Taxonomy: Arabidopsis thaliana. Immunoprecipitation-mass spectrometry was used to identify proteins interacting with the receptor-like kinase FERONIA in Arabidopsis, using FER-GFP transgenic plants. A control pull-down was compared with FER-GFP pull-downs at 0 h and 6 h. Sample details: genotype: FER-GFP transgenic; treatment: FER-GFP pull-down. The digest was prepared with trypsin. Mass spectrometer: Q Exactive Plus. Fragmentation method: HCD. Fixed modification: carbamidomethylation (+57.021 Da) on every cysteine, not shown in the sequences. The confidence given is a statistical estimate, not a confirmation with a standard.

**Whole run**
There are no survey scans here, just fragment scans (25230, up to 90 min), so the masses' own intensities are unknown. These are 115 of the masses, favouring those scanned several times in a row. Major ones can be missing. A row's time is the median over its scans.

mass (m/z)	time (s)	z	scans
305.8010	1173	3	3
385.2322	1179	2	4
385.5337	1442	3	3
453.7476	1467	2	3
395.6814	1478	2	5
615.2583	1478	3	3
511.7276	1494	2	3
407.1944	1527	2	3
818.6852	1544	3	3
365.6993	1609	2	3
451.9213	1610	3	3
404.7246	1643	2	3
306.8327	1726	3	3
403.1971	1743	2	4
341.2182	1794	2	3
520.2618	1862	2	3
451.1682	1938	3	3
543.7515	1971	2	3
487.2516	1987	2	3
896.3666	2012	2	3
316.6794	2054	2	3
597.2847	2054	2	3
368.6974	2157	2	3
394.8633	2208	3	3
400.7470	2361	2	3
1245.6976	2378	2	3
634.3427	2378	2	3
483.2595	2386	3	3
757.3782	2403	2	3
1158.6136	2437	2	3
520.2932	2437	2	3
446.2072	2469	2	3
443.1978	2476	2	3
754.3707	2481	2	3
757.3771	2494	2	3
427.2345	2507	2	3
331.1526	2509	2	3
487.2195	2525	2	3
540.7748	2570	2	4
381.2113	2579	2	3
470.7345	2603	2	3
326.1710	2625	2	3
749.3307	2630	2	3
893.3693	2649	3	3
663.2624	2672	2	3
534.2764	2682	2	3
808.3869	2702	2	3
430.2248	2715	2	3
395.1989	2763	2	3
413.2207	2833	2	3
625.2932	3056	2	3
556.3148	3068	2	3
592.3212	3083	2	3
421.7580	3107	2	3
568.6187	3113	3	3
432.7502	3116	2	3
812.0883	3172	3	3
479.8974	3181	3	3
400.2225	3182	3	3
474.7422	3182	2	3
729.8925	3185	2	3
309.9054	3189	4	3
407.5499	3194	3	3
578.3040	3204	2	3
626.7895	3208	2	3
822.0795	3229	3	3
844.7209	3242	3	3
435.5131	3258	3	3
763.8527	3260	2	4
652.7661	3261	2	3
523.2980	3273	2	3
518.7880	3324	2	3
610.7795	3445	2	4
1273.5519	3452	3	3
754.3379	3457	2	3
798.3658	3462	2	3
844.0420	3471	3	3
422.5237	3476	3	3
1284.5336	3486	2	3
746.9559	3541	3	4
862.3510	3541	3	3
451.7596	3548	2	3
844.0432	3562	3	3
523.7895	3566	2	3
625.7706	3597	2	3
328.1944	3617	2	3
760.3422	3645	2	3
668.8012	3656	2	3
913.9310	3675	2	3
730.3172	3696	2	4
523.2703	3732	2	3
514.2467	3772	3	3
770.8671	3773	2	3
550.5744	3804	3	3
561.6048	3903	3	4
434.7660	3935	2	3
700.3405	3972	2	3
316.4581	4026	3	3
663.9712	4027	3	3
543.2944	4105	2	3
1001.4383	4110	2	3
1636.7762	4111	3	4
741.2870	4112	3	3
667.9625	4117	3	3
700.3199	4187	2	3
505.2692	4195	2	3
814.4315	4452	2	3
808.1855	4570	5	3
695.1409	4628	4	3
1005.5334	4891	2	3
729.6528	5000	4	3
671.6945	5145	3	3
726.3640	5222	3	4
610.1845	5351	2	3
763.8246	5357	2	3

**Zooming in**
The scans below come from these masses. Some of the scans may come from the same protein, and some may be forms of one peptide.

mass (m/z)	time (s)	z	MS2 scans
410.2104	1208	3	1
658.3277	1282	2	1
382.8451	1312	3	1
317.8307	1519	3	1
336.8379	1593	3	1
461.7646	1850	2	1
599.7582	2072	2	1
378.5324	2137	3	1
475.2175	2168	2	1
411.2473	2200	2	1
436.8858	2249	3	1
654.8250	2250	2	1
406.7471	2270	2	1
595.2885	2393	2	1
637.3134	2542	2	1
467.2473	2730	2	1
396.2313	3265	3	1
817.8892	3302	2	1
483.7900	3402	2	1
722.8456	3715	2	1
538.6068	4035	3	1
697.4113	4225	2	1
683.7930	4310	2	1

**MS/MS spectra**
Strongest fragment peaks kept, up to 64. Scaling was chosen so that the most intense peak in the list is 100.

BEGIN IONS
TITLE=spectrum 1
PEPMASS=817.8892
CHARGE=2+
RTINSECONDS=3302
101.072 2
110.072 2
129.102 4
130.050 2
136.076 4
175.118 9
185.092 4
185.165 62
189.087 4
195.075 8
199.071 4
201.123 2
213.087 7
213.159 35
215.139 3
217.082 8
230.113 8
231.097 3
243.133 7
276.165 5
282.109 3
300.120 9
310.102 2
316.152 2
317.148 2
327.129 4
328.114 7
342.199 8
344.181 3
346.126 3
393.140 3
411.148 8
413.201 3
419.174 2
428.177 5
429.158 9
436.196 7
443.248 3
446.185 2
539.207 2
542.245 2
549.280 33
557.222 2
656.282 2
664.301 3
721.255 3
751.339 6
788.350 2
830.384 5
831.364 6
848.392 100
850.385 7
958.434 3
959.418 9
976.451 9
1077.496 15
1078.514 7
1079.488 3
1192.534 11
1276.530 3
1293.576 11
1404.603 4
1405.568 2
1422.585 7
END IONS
Assigned peaks: 175.118 y1 +R; 276.165 y2 +T; 436.196 y3 +C; 549.280 y4 +L; 664.301 y5 +D; 751.339 y6 +S; 848.392 y7 +P; 976.451 y8 +Q; 1077.496 y9 +T; 1192.534 y10 +D; 1293.576 y11 +T; 213.159 b2 +VI; 342.199 b3 +E; 443.248 b4 +T; 419.174 y3-NH3; 830.384 y7-H2O; 831.364 y7-NH3; 958.434 y8-H2O; 959.418 y8-NH3; 1404.603 y12-H2O; 185.165 a2; 185.092 int PS; 189.087 int TD-CO; 199.071 int TD-H2O; 213.087 int ET-H2O; 215.139 int IE-CO; 217.082 int TD; 230.113 int TQ; 231.097 int ET; 243.133 int IE; 282.109 int PSD-H2O; 300.120 int PSD; 316.152 int SDL; 328.114 int ETD-H2O; 344.181 int IET; 346.126 int ETD; 413.201 int PSDL; 428.177 int QPSD; 446.185 int TDTQ; 101.072 imm Q
Shortlist:
1) VIETDTQPSDLCTR: 0.99

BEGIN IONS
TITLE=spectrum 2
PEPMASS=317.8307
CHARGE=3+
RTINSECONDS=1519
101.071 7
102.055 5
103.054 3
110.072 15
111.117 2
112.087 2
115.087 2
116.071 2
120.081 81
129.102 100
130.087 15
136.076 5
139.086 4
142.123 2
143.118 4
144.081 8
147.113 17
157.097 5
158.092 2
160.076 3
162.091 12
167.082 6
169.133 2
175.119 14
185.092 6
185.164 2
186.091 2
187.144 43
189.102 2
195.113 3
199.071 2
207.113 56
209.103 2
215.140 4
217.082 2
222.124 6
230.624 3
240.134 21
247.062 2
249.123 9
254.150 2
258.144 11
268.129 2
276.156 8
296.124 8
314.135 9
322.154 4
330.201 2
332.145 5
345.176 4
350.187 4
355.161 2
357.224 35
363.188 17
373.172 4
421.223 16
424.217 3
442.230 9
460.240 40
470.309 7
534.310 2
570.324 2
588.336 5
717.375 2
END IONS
Assigned peaks: 147.113 y1 +K; 276.156 y2 +E; 363.188 y3 +S; 460.240 y4 +P; 230.624 y4++; 588.336 y5 +K; 717.375 y6 +E; 129.102 y1-H2O; 130.087 y1-NH3; 258.144 y2-H2O; 345.176 y3-H2O; 442.230 y4-H2O; 570.324 y5-H2O; 350.187 y6-H2O++; 424.217 y7-NH3++; 207.113 a2; 157.097 int PS-CO; 167.082 int PS-H2O; 185.092 int PS; 199.071 int SE-H2O; 217.082 int SE; 296.124 int PSE-H2O; 314.135 int PSE; 102.055 imm E; 120.081 imm F
Shortlist:
1) SFEKPSEK: 0.99

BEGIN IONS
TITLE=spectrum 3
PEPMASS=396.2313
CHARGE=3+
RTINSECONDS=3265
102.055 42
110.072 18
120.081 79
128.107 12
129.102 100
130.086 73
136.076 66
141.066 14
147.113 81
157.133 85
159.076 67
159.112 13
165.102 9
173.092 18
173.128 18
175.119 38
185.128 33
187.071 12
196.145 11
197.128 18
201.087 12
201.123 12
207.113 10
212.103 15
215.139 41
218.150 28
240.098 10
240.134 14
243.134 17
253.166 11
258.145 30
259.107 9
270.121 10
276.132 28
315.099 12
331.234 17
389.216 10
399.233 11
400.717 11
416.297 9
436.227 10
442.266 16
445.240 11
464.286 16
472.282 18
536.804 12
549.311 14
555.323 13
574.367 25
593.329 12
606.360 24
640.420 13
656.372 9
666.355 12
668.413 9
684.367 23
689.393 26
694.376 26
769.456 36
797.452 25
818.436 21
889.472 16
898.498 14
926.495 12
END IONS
Assigned peaks: 175.119 y1 +R; 416.297 y3 +LK; 574.367 y5 +SA; 689.393 y6 +D; 818.436 y7 +E; 889.472 y8 +A; 445.240 y8++; 185.128 b2 +AL; 400.717 y7-H2O++; 157.133 a2; 102.055 imm E
Shortlist:
1) ALLAEDSALKR: 0.99

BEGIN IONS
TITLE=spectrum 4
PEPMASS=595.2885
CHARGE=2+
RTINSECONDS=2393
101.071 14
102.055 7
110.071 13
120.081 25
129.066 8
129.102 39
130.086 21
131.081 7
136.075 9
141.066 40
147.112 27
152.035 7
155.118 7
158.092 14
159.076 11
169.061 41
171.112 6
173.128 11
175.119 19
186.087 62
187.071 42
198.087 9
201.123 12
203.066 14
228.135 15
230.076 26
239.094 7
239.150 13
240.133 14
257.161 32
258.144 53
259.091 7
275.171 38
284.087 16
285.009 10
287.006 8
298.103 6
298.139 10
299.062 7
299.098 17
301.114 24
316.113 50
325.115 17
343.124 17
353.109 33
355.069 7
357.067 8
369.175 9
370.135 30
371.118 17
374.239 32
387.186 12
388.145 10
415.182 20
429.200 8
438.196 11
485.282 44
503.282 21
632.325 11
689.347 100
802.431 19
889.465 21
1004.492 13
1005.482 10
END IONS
Assigned peaks: 147.112 y1 +K; 275.171 y2 +Q; 374.239 y3 +V; 503.282 y4 +E; 632.325 y5 +E; 689.347 y6 +G; 802.431 y7 +I; 889.465 y8 +S; 1004.492 y9 +D; 186.087 b2 +AN; 301.114 b3 +D; 388.145 b4 +S; 129.102 y1-H2O; 130.086 y1-NH3; 257.161 y2-H2O; 258.144 y2-NH3; 169.061 b2-NH3; 284.087 b3-NH3; 370.135 b4-H2O; 371.118 b4-NH3; 158.092 a2; 159.076 int GE-CO; 171.112 int IG; 173.128 int SI-CO; 187.071 int GE; 201.123 int SI; 203.066 int DS; 228.135 int VQ; 230.076 int ND; 259.091 int EE; 298.103 int GEE-H2O; 316.113 int GEE; 387.186 int SIGE; 415.182 int GEEV; 429.200 int IGEE; 101.071 imm Q; 102.055 imm E
Shortlist:
1) ANDSIGEEVQK: 0.99

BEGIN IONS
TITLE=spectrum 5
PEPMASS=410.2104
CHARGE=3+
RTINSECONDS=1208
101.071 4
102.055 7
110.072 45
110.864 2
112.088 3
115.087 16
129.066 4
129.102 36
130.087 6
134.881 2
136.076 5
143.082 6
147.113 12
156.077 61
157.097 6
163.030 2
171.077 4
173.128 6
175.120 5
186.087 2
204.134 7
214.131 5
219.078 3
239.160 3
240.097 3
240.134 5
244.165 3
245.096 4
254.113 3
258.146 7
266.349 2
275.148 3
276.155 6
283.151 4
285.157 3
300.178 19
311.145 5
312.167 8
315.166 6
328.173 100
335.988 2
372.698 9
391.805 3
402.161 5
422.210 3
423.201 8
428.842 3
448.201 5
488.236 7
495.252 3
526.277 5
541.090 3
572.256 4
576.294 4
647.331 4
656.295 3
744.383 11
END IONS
Assigned peaks: 147.113 y1 +K; 204.134 y2 +G; 448.201 y4 +DE; 576.294 y5 +K; 647.331 y6 +A; 744.383 y7 +P; 372.698 y7++; 495.252 y10++ +SSA; 143.082 b2 +AA; 240.134 b3 +P; 129.102 y1-H2O; 130.087 y1-NH3; 315.166 y3-H2O; 115.087 a2; 102.055 imm E
Shortlist:
1) AAPSSAPAKDEGK: 0.99

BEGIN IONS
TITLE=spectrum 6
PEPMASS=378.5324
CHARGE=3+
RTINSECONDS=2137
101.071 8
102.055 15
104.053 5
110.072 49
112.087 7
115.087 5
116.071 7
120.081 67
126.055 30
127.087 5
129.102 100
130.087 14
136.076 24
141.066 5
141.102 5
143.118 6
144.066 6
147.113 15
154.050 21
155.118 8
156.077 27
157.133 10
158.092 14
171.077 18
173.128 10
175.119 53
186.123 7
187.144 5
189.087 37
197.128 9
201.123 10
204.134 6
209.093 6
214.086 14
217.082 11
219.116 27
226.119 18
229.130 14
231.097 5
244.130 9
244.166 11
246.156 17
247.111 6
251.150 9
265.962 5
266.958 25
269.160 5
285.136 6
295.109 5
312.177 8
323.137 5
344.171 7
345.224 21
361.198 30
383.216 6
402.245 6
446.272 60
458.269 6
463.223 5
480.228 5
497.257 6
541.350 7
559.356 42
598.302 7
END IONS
Assigned peaks: 175.119 y1 +R; 246.156 y2 +A; 345.224 y3 +V; 446.272 y4 +T; 559.356 y5 +L; 217.082 b2 +SE; 158.092 y1-NH3; 229.130 y2-NH3; 541.350 y5-H2O; 189.087 a2; 102.055 imm E; 112.087 imm R-NH3
Shortlist:
1) SEDDKLTVAR: 0.99

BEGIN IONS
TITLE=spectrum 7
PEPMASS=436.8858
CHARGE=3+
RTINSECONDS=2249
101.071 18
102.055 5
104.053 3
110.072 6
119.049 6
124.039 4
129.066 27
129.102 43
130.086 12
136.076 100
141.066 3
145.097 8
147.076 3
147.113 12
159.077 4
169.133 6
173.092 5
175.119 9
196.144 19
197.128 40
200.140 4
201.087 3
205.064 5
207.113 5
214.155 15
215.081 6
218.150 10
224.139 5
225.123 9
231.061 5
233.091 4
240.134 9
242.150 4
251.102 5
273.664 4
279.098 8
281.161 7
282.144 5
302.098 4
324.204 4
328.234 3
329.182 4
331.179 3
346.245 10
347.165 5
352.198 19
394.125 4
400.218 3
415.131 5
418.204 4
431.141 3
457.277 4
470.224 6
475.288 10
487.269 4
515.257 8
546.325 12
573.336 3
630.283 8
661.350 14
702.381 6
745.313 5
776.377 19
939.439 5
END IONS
Assigned peaks: 147.113 y1 +K; 218.150 y2 +A; 346.245 y3 +K; 475.288 y4 +E; 546.325 y5 +A; 273.664 y5++; 661.350 y6 +D; 331.179 y6++; 776.377 y7 +D; 939.439 y8 +Y; 470.224 y8++; 242.150 b2 +QI; 129.102 y1-H2O; 130.086 y1-NH3; 200.140 y2-H2O; 328.234 y3-H2O; 457.277 y4-H2O; 224.139 b2-H2O; 225.123 b2-NH3; 281.161 b3-H2O; 282.144 b3-NH3; 352.198 b4-H2O; 515.257 b5-H2O; 630.283 b6-H2O; 745.313 b7-H2O; 101.071 a1; 214.155 a2; 129.066 int GA; 173.092 int AE-CO; 201.087 int AE; 231.061 int DD; 251.102 int YD-CO; 279.098 int YD; 302.098 int DDA; 329.182 int AEK; 394.125 int YDD; 400.218 int AEKA; 431.141 int DDAE; 102.055 imm E; 136.076 imm Y
Shortlist:
1) QIGAYDDAEKAK: 0.99

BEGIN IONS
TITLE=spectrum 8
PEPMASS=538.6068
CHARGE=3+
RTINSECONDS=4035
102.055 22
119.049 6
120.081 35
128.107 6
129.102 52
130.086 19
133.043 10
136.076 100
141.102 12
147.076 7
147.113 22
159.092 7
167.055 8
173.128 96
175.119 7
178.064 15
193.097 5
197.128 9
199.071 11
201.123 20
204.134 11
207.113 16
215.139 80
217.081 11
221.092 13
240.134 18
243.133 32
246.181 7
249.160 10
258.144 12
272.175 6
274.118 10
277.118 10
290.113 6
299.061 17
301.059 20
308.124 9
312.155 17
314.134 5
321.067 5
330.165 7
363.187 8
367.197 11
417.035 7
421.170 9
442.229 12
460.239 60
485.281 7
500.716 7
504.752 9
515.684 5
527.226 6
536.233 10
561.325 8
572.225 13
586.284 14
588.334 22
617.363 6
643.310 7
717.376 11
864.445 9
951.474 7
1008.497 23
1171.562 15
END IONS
Compared with scan 2, the neutral mass is about 662.33 Da heavier. The peaks in common include scan 2's y1, y3, y4, y5 and y6.
Assigned peaks: 147.113 y1 +K; 363.187 y3 +SE; 460.239 y4 +P; 588.334 y5 +K; 717.376 y6 +E; 864.445 y7 +F; 951.474 y8 +S; 1008.497 y9 +G; 504.752 y9++; 1171.562 y10 +Y; 586.284 y10++; 243.133 b2 +LE; 330.165 b3 +S; 129.102 y1-H2O; 130.086 y1-NH3; 258.144 y2-H2O; 442.229 y4-H2O; 312.155 b3-H2O; 215.139 a2; 173.128 int SI-CO; 193.097 int YG-CO; 199.071 int ES-H2O; 201.123 int SI; 217.081 int ES; 221.092 int YG; 277.118 int FE; 290.113 int YGS-H2O; 308.124 int YGS; 314.134 int PSE; 421.170 int GSFE; 102.055 imm E; 120.081 imm F; 136.076 imm Y
Shortlist:
1) LESIYGSFEKPSEK: 0.99

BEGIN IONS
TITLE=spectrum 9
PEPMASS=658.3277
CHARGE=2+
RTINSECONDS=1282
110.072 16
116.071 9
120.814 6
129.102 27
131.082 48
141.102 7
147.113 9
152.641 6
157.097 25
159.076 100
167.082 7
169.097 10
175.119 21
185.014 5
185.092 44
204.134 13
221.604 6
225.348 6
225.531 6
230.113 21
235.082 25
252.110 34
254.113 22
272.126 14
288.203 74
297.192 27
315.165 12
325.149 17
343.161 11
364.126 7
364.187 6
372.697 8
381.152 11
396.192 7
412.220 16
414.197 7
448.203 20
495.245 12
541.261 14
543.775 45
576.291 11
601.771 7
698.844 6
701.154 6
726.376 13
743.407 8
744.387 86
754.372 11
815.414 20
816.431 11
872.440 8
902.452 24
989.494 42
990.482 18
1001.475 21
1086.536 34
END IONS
Against scan 5, the neutral mass is about 87.03 Da heavier. The peaks in common include that scan's y1, y2, y4, y5, y7, y7++ and y10++. Moved by the same mass: scan 5's b2 to 230.113 (b3 here).
Assigned peaks: 147.113 y1 +K; 204.134 y2 +G; 448.203 y4 +DE; 576.291 y5 +K; 744.387 y7 +PA; 372.697 y7++; 815.414 y8 +A; 902.452 y9 +S; 989.494 y10 +S; 495.245 y10++; 1086.536 y11 +P; 543.775 y11++; 159.076 b2 +SA; 230.113 b3 +A; 414.197 b5 +PS; 129.102 y1-H2O; 315.165 y3-H2O; 726.376 y7-H2O; 364.187 y7-NH3++; 396.192 b5-H2O; 131.082 a2; 141.102 int AP-CO; 157.097 int PS-CO; 167.082 int PS-H2O; 169.097 int AP; 185.092 int PS; 254.113 int PSS-H2O; 272.126 int PSS; 297.192 int PAK; 343.161 int APSS; 412.220 int PAKD; 541.261 int PAKDE
Shortlist:
1) SAAPSSAPAKDEGK: 0.99

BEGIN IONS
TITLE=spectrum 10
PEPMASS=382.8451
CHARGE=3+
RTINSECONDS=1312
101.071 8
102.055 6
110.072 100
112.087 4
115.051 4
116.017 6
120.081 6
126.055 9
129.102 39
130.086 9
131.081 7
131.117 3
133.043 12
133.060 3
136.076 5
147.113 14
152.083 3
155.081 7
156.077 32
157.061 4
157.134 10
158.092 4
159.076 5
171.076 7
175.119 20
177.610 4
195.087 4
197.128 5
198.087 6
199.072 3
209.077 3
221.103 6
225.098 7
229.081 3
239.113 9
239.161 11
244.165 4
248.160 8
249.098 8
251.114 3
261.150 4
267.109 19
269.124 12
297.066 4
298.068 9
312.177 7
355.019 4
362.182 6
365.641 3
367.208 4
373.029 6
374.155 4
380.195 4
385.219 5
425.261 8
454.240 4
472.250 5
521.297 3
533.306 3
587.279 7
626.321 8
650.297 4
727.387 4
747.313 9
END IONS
Assigned peaks: 147.113 y1 +K; 248.160 y2 +T; 385.219 y3 +H; 472.250 y4 +S; 587.279 y5 +D; 747.313 y6 +C; 374.155 y6++; 129.102 y1-H2O; 130.086 y1-NH3; 367.208 y3-H2O; 454.240 y4-H2O; 365.641 y6-NH3++; 198.087 b2-H2O; 199.072 b2-NH3; 269.124 b3-H2O; 101.071 a1; 110.072 imm H; 133.043 imm C(cam)
Shortlist:
1) QSALCDSHTK: 0.99

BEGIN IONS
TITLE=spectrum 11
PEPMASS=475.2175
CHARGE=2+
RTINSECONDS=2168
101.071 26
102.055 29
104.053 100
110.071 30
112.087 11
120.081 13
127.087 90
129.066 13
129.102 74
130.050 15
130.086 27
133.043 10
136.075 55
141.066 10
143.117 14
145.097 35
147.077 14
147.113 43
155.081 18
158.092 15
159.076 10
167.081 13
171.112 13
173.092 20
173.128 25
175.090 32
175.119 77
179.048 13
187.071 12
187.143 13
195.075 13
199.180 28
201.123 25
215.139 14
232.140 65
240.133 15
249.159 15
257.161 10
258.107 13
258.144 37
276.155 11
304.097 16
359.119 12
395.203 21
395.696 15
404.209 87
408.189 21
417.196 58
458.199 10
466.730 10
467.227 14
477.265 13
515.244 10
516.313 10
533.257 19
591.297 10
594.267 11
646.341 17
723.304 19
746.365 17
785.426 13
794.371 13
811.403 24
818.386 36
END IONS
Assigned peaks: 147.113 y1 +K; 276.155 y2 +E; 404.209 y4 +GA; 533.257 y5 +E; 646.341 y6 +I; 818.386 y8 +GD; 304.097 b3 +MGD; 129.102 y1-H2O; 130.086 y1-NH3; 258.144 y2-H2O; 515.244 y5-H2O; 258.107 int EGA; 102.055 imm E; 104.053 imm M
Shortlist:
1) MGDIEGAEK: 0.99

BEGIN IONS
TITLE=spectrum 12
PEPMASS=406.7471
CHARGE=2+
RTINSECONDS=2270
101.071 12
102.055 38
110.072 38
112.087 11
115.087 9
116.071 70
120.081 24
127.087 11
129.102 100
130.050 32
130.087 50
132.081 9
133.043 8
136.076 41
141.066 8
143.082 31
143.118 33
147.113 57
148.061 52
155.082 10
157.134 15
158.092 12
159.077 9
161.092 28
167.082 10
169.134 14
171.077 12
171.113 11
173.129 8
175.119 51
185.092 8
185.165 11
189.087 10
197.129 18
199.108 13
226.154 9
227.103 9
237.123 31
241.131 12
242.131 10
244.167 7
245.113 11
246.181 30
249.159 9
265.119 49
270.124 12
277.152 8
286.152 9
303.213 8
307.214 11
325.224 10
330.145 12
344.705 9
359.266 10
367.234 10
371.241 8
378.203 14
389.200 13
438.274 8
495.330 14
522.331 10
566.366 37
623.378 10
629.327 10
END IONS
Assigned peaks: 148.061 y1 +E; 389.200 y4 +AAV; 226.154 b2 +KP; 325.224 b3 +V; 495.330 b5 +VA; 566.366 b6 +A; 130.050 y1-H2O; 307.214 b3-H2O; 102.055 imm E
Shortlist:
1) KPVVAAVE: 0.85

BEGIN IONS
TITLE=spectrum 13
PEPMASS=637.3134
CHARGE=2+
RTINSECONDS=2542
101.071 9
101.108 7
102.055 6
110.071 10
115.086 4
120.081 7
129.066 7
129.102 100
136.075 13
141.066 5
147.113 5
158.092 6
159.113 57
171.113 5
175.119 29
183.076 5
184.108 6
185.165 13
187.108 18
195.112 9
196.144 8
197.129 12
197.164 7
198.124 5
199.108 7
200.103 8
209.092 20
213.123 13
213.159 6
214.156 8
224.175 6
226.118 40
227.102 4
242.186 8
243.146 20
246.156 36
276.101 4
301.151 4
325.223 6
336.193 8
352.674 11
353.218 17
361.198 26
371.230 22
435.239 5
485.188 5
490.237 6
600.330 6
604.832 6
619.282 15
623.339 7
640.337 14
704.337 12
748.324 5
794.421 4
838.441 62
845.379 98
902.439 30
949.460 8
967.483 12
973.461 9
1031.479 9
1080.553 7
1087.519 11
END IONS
Assigned peaks: 175.119 y1 +R; 361.198 y2 +W; 490.237 y3 +E; 619.282 y4 +E; 748.324 y5 +E; 845.379 y6 +P; 1087.519 y8 +NK; 187.108 b2 +SV; 301.151 b3 +N; 158.092 y1-NH3; 159.113 a2; 485.188 int PEEE; 101.108 imm K; 102.055 imm E
Shortlist:
1) SVNKPEEEWR: 0.99

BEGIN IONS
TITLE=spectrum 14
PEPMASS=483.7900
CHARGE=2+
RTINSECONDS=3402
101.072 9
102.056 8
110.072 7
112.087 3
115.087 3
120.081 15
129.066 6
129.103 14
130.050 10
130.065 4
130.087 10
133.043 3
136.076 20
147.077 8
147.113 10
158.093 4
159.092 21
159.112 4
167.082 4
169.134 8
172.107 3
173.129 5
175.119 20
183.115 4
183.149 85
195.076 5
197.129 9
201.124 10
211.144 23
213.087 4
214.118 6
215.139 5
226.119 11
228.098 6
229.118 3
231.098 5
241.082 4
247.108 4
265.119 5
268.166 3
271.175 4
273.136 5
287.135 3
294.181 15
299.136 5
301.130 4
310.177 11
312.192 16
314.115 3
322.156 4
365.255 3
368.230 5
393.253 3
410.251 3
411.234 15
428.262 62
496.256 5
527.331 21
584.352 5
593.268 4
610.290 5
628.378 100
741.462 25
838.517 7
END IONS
Assigned peaks: 175.119 y1 +R; 428.262 y4 +PVG; 527.331 y5 +V; 628.378 y6 +T; 741.462 y7 +I; 838.517 y8 +P; 129.066 b2 +GA; 226.119 b3 +P; 158.093 y1-NH3; 410.251 y4-H2O; 411.234 y4-NH3; 101.072 a2; 294.181 int PIT-H2O; 312.192 int PIT; 112.087 imm R-NH3
Shortlist:
1) GAPITVPVGR: 0.99

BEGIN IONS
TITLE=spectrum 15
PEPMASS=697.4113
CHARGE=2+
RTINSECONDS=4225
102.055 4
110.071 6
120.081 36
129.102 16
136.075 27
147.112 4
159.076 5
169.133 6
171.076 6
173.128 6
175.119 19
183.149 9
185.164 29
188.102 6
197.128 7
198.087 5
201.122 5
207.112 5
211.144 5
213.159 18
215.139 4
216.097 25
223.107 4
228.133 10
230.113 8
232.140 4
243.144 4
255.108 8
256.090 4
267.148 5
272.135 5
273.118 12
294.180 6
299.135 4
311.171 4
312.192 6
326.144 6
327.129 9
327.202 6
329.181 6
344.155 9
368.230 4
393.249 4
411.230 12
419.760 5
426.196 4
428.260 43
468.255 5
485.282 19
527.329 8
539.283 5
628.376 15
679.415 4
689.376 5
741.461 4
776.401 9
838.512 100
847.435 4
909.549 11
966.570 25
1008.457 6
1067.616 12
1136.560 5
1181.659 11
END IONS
Against scan 14, this peptide measures about 427.24 Da heavier. Shared peaks include scan 14's y1, y4, y5, y6, y7 and y8.
Assigned peaks: 175.119 y1 +R; 232.140 y2 +G; 428.260 y4 +PV; 527.329 y5 +V; 628.376 y6 +T; 741.461 y7 +I; 838.512 y8 +P; 419.760 y8++; 909.549 y9 +A; 1067.616 y11 +TG; 1181.659 y12 +N; 213.159 b2 +VL; 327.202 b3 +N; 539.283 b6-NH3; 185.164 a2; 159.076 int TG; 169.133 int VP-CO; 173.128 int TV-CO; 183.149 int PI-CO; 188.102 int NT-CO; 197.128 int VP; 198.087 int NT-H2O; 201.122 int TV; 211.144 int PI; 215.139 int IT; 216.097 int NT; 228.133 int LN; 230.113 int TGA; 255.108 int NTG-H2O; 273.118 int NTG; 294.180 int PIT-H2O; 311.171 int LNT-H2O; 312.192 int PIT; 329.181 int LNT; 344.155 int NTGA
Shortlist:
1) VLNTGAPITVPVGR: 0.99

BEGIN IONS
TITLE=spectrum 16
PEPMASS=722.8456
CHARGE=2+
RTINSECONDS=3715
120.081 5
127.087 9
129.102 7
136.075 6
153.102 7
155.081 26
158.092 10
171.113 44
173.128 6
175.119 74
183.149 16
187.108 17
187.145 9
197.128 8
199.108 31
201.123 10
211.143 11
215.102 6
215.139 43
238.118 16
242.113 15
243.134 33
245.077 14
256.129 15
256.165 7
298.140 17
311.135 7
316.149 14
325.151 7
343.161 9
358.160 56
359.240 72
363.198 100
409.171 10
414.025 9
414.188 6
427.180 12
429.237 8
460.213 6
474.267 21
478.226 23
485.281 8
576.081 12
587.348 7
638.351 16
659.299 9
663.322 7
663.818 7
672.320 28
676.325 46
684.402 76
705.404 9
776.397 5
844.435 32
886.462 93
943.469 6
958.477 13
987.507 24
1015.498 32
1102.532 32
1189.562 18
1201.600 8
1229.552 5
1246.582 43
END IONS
Assigned peaks: 175.119 y1 +R; 359.240 y3 +AL; 474.267 y4 +D; 587.348 y5 +I; 684.402 y6 +P; 844.435 y7 +C; 958.477 y8 +N; 1015.498 y9 +G; 1102.532 y10 +S; 1189.562 y11 +S; 1246.582 y12 +G; 672.320 y13++ +P; 199.108 b2 +TP; 256.129 b3 +G; 343.161 b4 +S; 158.092 y1-NH3; 1229.552 y12-NH3; 663.322 y13-H2O++; 238.118 b3-H2O; 325.151 b4-H2O; 171.113 a2; 127.087 int PG-CO; 155.081 int PG; 183.149 int PI-CO; 211.143 int PI; 242.113 int PGS; 663.818 y13-H2O++ M+1
Shortlist:
1) TPGSSGNCPIDALR: 0.99
Probably co-isolated: IEDVTPIPTDSTR, 2+, precursor 722.37. Ions: 243.134 b2; 358.160 b3; 363.198 y3; 478.226 y4; 676.325 y6; 886.462 y8; 987.507 y9; 1201.600 y11

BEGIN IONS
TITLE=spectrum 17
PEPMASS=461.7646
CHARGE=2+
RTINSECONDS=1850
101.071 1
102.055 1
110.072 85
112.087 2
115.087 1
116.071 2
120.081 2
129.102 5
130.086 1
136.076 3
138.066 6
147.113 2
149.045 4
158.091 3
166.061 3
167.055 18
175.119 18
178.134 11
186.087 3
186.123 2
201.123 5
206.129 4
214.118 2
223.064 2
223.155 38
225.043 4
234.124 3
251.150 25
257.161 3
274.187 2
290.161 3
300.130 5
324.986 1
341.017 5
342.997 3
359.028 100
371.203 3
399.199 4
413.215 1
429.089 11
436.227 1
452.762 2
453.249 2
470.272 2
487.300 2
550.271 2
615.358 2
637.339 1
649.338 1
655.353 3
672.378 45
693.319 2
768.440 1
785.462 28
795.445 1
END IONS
Assigned peaks: 175.119 y1 +R; 274.187 y2 +V; 487.300 y4 +NV; 615.358 y5 +Q; 672.378 y6 +G; 785.462 y7 +L; 251.150 b2 +HL; 436.227 b4 +GQ; 550.271 b5 +N; 649.338 b6 +V; 158.091 y1-NH3; 257.161 y2-NH3; 470.272 y4-NH3; 655.353 y6-NH3; 768.440 y7-NH3; 290.161 b3-H2O; 223.155 a2; 452.762 p-H2O++; 453.249 p-NH3++; 186.087 int GQ; 186.123 int NV-CO; 214.118 int NV; 300.130 int GQN; 399.199 int GQNV; 413.215 int LGQN; 101.071 imm Q; 110.072 imm H; 112.087 imm R-NH3
Shortlist:
1) HLGQNVVR: 0.99

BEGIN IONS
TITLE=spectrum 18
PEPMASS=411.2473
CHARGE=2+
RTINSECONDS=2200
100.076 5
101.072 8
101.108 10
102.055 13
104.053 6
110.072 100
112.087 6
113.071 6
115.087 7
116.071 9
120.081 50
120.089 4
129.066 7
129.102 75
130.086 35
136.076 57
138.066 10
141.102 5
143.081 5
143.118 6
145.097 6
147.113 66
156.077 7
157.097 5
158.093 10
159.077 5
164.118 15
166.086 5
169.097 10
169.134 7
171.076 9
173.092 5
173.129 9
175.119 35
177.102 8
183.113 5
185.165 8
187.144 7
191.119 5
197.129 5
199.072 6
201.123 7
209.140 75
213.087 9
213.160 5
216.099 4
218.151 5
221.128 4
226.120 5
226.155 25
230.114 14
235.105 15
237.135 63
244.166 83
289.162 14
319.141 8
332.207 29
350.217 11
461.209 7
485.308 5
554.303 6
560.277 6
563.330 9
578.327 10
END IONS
Assigned peaks: 147.113 y1 +K; 244.166 y2 +P; 237.135 b2 +HV; 350.217 b3 +L; 578.327 b5 +LD; 129.102 y1-H2O; 130.086 y1-NH3; 226.155 y2-H2O; 332.207 b3-H2O; 209.140 a2; 185.165 int VL-CO; 213.087 int DP; 213.160 int VL; 101.108 imm K; 110.072 imm H
Shortlist:
1) HVLLDPK: 0.80

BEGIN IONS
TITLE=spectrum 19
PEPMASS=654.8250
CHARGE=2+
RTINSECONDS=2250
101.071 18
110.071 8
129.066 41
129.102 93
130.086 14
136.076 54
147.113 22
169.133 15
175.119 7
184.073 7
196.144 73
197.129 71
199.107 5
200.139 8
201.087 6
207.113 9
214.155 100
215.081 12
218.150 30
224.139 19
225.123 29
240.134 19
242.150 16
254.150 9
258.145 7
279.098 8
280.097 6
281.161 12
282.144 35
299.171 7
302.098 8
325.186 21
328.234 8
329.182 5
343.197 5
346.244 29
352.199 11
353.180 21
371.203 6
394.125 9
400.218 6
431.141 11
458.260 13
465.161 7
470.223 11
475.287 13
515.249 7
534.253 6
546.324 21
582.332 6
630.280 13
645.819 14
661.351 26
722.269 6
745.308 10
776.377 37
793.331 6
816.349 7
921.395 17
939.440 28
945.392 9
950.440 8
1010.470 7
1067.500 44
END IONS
Same neutral mass as scan 7, at another charge and at about the same time. The peaks in common include scan 7's y2, y3, y4, y5, y6, y7, y8 and y8++.
Assigned peaks: 147.113 y1 +K; 218.150 y2 +A; 346.244 y3 +K; 475.287 y4 +E; 546.324 y5 +A; 661.351 y6 +D; 776.377 y7 +D; 939.440 y8 +Y; 470.223 y8++; 1010.470 y9 +A; 1067.500 y10 +G; 534.253 y10++; 242.150 b2 +QI; 299.171 b3 +G; 129.102 y1-H2O; 130.086 y1-NH3; 200.139 y2-H2O; 328.234 y3-H2O; 458.260 y4-NH3; 224.139 b2-H2O; 225.123 b2-NH3; 281.161 b3-H2O; 282.144 b3-NH3; 352.199 b4-H2O; 353.180 b4-NH3; 745.308 b7-H2O; 816.349 b8-H2O; 945.392 b9-H2O; 101.071 a1; 214.155 a2; 645.819 p-H2O++; 129.066 int GA; 201.087 int AE; 240.134 int EK-H2O; 258.145 int EK; 279.098 int YD; 302.098 int DDA; 329.182 int AEK; 394.125 int YDD; 400.218 int AEKA; 431.141 int DDAE; 465.161 int AYDD; 136.076 imm Y
Shortlist:
1) QIGAYDDAEKAK: 0.99

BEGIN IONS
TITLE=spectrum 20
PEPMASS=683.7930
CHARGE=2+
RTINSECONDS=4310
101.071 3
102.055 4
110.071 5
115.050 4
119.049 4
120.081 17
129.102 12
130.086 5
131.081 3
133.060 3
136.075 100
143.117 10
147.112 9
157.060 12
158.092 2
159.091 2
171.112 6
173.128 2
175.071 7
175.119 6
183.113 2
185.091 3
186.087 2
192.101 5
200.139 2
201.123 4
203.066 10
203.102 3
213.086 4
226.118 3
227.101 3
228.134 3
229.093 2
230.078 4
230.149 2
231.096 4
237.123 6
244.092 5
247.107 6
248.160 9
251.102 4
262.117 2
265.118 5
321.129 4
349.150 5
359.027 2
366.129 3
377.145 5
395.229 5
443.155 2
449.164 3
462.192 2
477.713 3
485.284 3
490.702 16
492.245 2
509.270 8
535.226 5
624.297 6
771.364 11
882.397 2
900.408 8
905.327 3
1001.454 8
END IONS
Assigned peaks: 147.112 y1 +K; 248.160 y2 +T; 395.229 y3 +F; 509.270 y4 +N; 624.297 y5 +D; 771.364 y6 +F; 900.408 y7 +E; 1001.454 y8 +T; 203.066 b2 +SD; 366.129 b3 +Y; 129.102 y1-H2O; 130.086 y1-NH3; 230.149 y2-H2O; 492.245 y4-NH3; 882.397 y7-H2O; 449.164 b4-H2O; 175.071 a2; 203.102 int TE-CO; 213.086 int TE-H2O; 230.078 int DN; 231.096 int TE; 237.123 int YT-CO; 247.107 int YT-H2O; 262.117 int NF; 265.118 int YT; 377.145 int FDN; 102.055 imm E; 120.081 imm F; 136.075 imm Y
Shortlist:
1) SDYTEFDNFTK: 0.99

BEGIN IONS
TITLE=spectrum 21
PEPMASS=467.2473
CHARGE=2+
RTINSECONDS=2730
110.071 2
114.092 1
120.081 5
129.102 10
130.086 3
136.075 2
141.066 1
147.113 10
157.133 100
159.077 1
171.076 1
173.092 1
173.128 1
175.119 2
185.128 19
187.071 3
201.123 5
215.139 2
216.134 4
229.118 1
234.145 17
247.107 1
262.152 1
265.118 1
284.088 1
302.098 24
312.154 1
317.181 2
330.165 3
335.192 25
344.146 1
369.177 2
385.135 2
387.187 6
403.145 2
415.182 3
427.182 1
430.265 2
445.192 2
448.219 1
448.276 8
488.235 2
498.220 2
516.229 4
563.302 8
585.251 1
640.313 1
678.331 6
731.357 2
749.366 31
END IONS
Assigned peaks: 147.113 y1 +K; 234.145 y2 +S; 335.192 y3 +T; 448.276 y4 +I; 563.302 y5 +D; 678.331 y6 +D; 749.366 y7 +A; 185.128 b2 +AI; 129.102 y1-H2O; 130.086 y1-NH3; 216.134 y2-H2O; 317.181 y3-H2O; 430.265 y4-H2O; 731.357 y7-H2O; 157.133 a2; 159.077 int AD-CO; 187.071 int AD; 201.123 int DI-CO; 215.139 int IT; 229.118 int DI; 302.098 int ADD; 312.154 int DIT-H2O; 330.165 int DIT; 344.146 int DDI; 415.182 int IADD; 445.192 int DDIT
Shortlist:
1) AIADDITSK: 0.99

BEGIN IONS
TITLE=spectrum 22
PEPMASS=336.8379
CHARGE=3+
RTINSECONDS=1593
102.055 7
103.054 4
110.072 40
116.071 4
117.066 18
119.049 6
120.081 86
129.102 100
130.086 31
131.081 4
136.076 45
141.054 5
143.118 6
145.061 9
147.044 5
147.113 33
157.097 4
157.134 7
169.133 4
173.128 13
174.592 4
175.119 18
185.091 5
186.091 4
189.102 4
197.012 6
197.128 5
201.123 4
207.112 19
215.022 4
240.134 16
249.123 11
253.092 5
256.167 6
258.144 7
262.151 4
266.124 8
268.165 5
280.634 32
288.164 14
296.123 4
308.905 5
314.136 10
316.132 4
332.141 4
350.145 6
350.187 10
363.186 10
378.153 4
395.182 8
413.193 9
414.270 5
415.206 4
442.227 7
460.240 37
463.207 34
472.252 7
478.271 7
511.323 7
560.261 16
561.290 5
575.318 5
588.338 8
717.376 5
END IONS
Relative to scan 2, this peptide measures about 57.02 Da heavier. The peaks in common include that scan's y1, y3, y4, y5 and y6.
Assigned peaks: 147.113 y1 +K; 363.186 y3 +SE; 460.240 y4 +P; 588.338 y5 +K; 717.376 y6 +E; 145.061 b2 +GS; 129.102 y1-H2O; 130.086 y1-NH3; 258.144 y2-H2O; 442.227 y4-H2O; 350.187 y6-H2O++; 117.066 a2; 296.123 int PSE-H2O; 314.136 int PSE; 102.055 imm E; 120.081 imm F
Shortlist:
1) GSFEKPSEK: 0.99

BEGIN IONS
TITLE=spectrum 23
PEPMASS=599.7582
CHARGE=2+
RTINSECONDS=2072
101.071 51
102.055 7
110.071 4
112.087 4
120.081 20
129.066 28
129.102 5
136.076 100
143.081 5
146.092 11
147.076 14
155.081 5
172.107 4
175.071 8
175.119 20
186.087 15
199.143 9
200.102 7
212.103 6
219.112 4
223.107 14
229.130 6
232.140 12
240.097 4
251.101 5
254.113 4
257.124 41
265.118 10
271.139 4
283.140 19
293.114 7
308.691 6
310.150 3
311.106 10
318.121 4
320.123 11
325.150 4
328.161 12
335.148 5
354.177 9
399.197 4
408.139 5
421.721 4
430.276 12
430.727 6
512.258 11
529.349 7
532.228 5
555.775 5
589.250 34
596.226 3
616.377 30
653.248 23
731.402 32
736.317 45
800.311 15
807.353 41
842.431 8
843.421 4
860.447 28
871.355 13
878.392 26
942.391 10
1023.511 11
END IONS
Assigned peaks: 175.119 y1 +R; 335.148 y2 +C; 596.226 y4 +NM[Oxidation]; 653.248 y5 +G; 800.311 y6 +F; 871.355 y7 +A; 942.391 y8 +A; 129.066 b2 +AG; 257.124 b3 +Q; 328.161 b4 +A; 399.197 b5 +A; 318.121 y2-NH3; 532.228 y4-CH4SO; 589.250 y5-CH4SO; 736.317 y6-CH4SO; 807.353 y7-CH4SO; 878.392 y8-CH4SO; 240.097 b3-NH3; 310.150 b4-H2O; 101.071 a2; 229.130 a3; 271.139 int QAA; 112.087 imm R-NH3; 120.081 imm F
Shortlist:
1) AGQAAFGNM[Oxidation]CR: 0.99

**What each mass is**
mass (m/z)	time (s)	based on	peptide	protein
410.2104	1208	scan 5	AAPSSAPAKDEGK	At5g08670 (or a close relative)
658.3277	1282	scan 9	SAAPSSAPAKDEGK	At5g08670 (or a close relative)
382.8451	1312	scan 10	QSALCDSHTK	PP2AB2
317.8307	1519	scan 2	SFEKPSEK	RPL4A (or a close relative)
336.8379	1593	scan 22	GSFEKPSEK	RPL4A (or a close relative)
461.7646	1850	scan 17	HLGQNVVR	At5g08670 (or a close relative)
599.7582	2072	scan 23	AGQAAFGNM[Oxidation]CR	RPL4A (or a close relative)
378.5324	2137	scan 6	SEDDKLTVAR	At5g08670 (or a close relative)
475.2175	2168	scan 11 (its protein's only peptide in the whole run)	MGDIEGAEK	At1g02150 (rests on one peptide)
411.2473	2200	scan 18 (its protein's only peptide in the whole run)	HVLLDPK (uncertain)	At4g29120, if the peptide is right (rests on one peptide)
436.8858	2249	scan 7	QIGAYDDAEKAK	RPL4A (or a close relative)
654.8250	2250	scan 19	QIGAYDDAEKAK	RPL4A (or a close relative)
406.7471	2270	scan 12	KPVVAAVE	AIM1
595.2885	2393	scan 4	ANDSIGEEVQK	PGK3
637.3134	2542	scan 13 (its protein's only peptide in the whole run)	SVNKPEEEWR	MSRB2 (rests on one peptide)
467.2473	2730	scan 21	AIADDITSK	petB
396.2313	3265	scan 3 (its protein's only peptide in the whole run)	ALLAEDSALKR	SDH7B (rests on one peptide)
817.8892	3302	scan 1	VIETDTQPSDLCTR	SLH domain-containing protein (A0A654G3J9)
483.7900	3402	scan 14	GAPITVPVGR	At5g08670 (or a close relative)
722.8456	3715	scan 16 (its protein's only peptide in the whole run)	TPGSSGNCPIDALR	EARLI1 (or a close relative) (rests on one peptide)
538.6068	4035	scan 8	LESIYGSFEKPSEK	RPL4A (or a close relative)
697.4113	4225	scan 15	VLNTGAPITVPVGR	At5g08670 (or a close relative)
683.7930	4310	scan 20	SDYTEFDNFTK	RPL4A (or a close relative)

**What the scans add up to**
- Scans 2, 7, 8, 19, 20, 22 and 23: 6 peptides of Large ribosomal subunit protein uL4z (RPL4A, Q9SF40). These scans cover residues 92-102, 178-189, 266-279 and 390-400 of its 406 residues. Each could also come from a close relative.
- Scans 5, 6, 9, 14, 15 and 17: 6 peptides of ATP synthase subunit beta-1, mitochondrial (At5g08670, P83483). These scans cover residues 59-72, 127-134, 150-163 and 474-483 of its 556 residues. Each could also come from a close relative.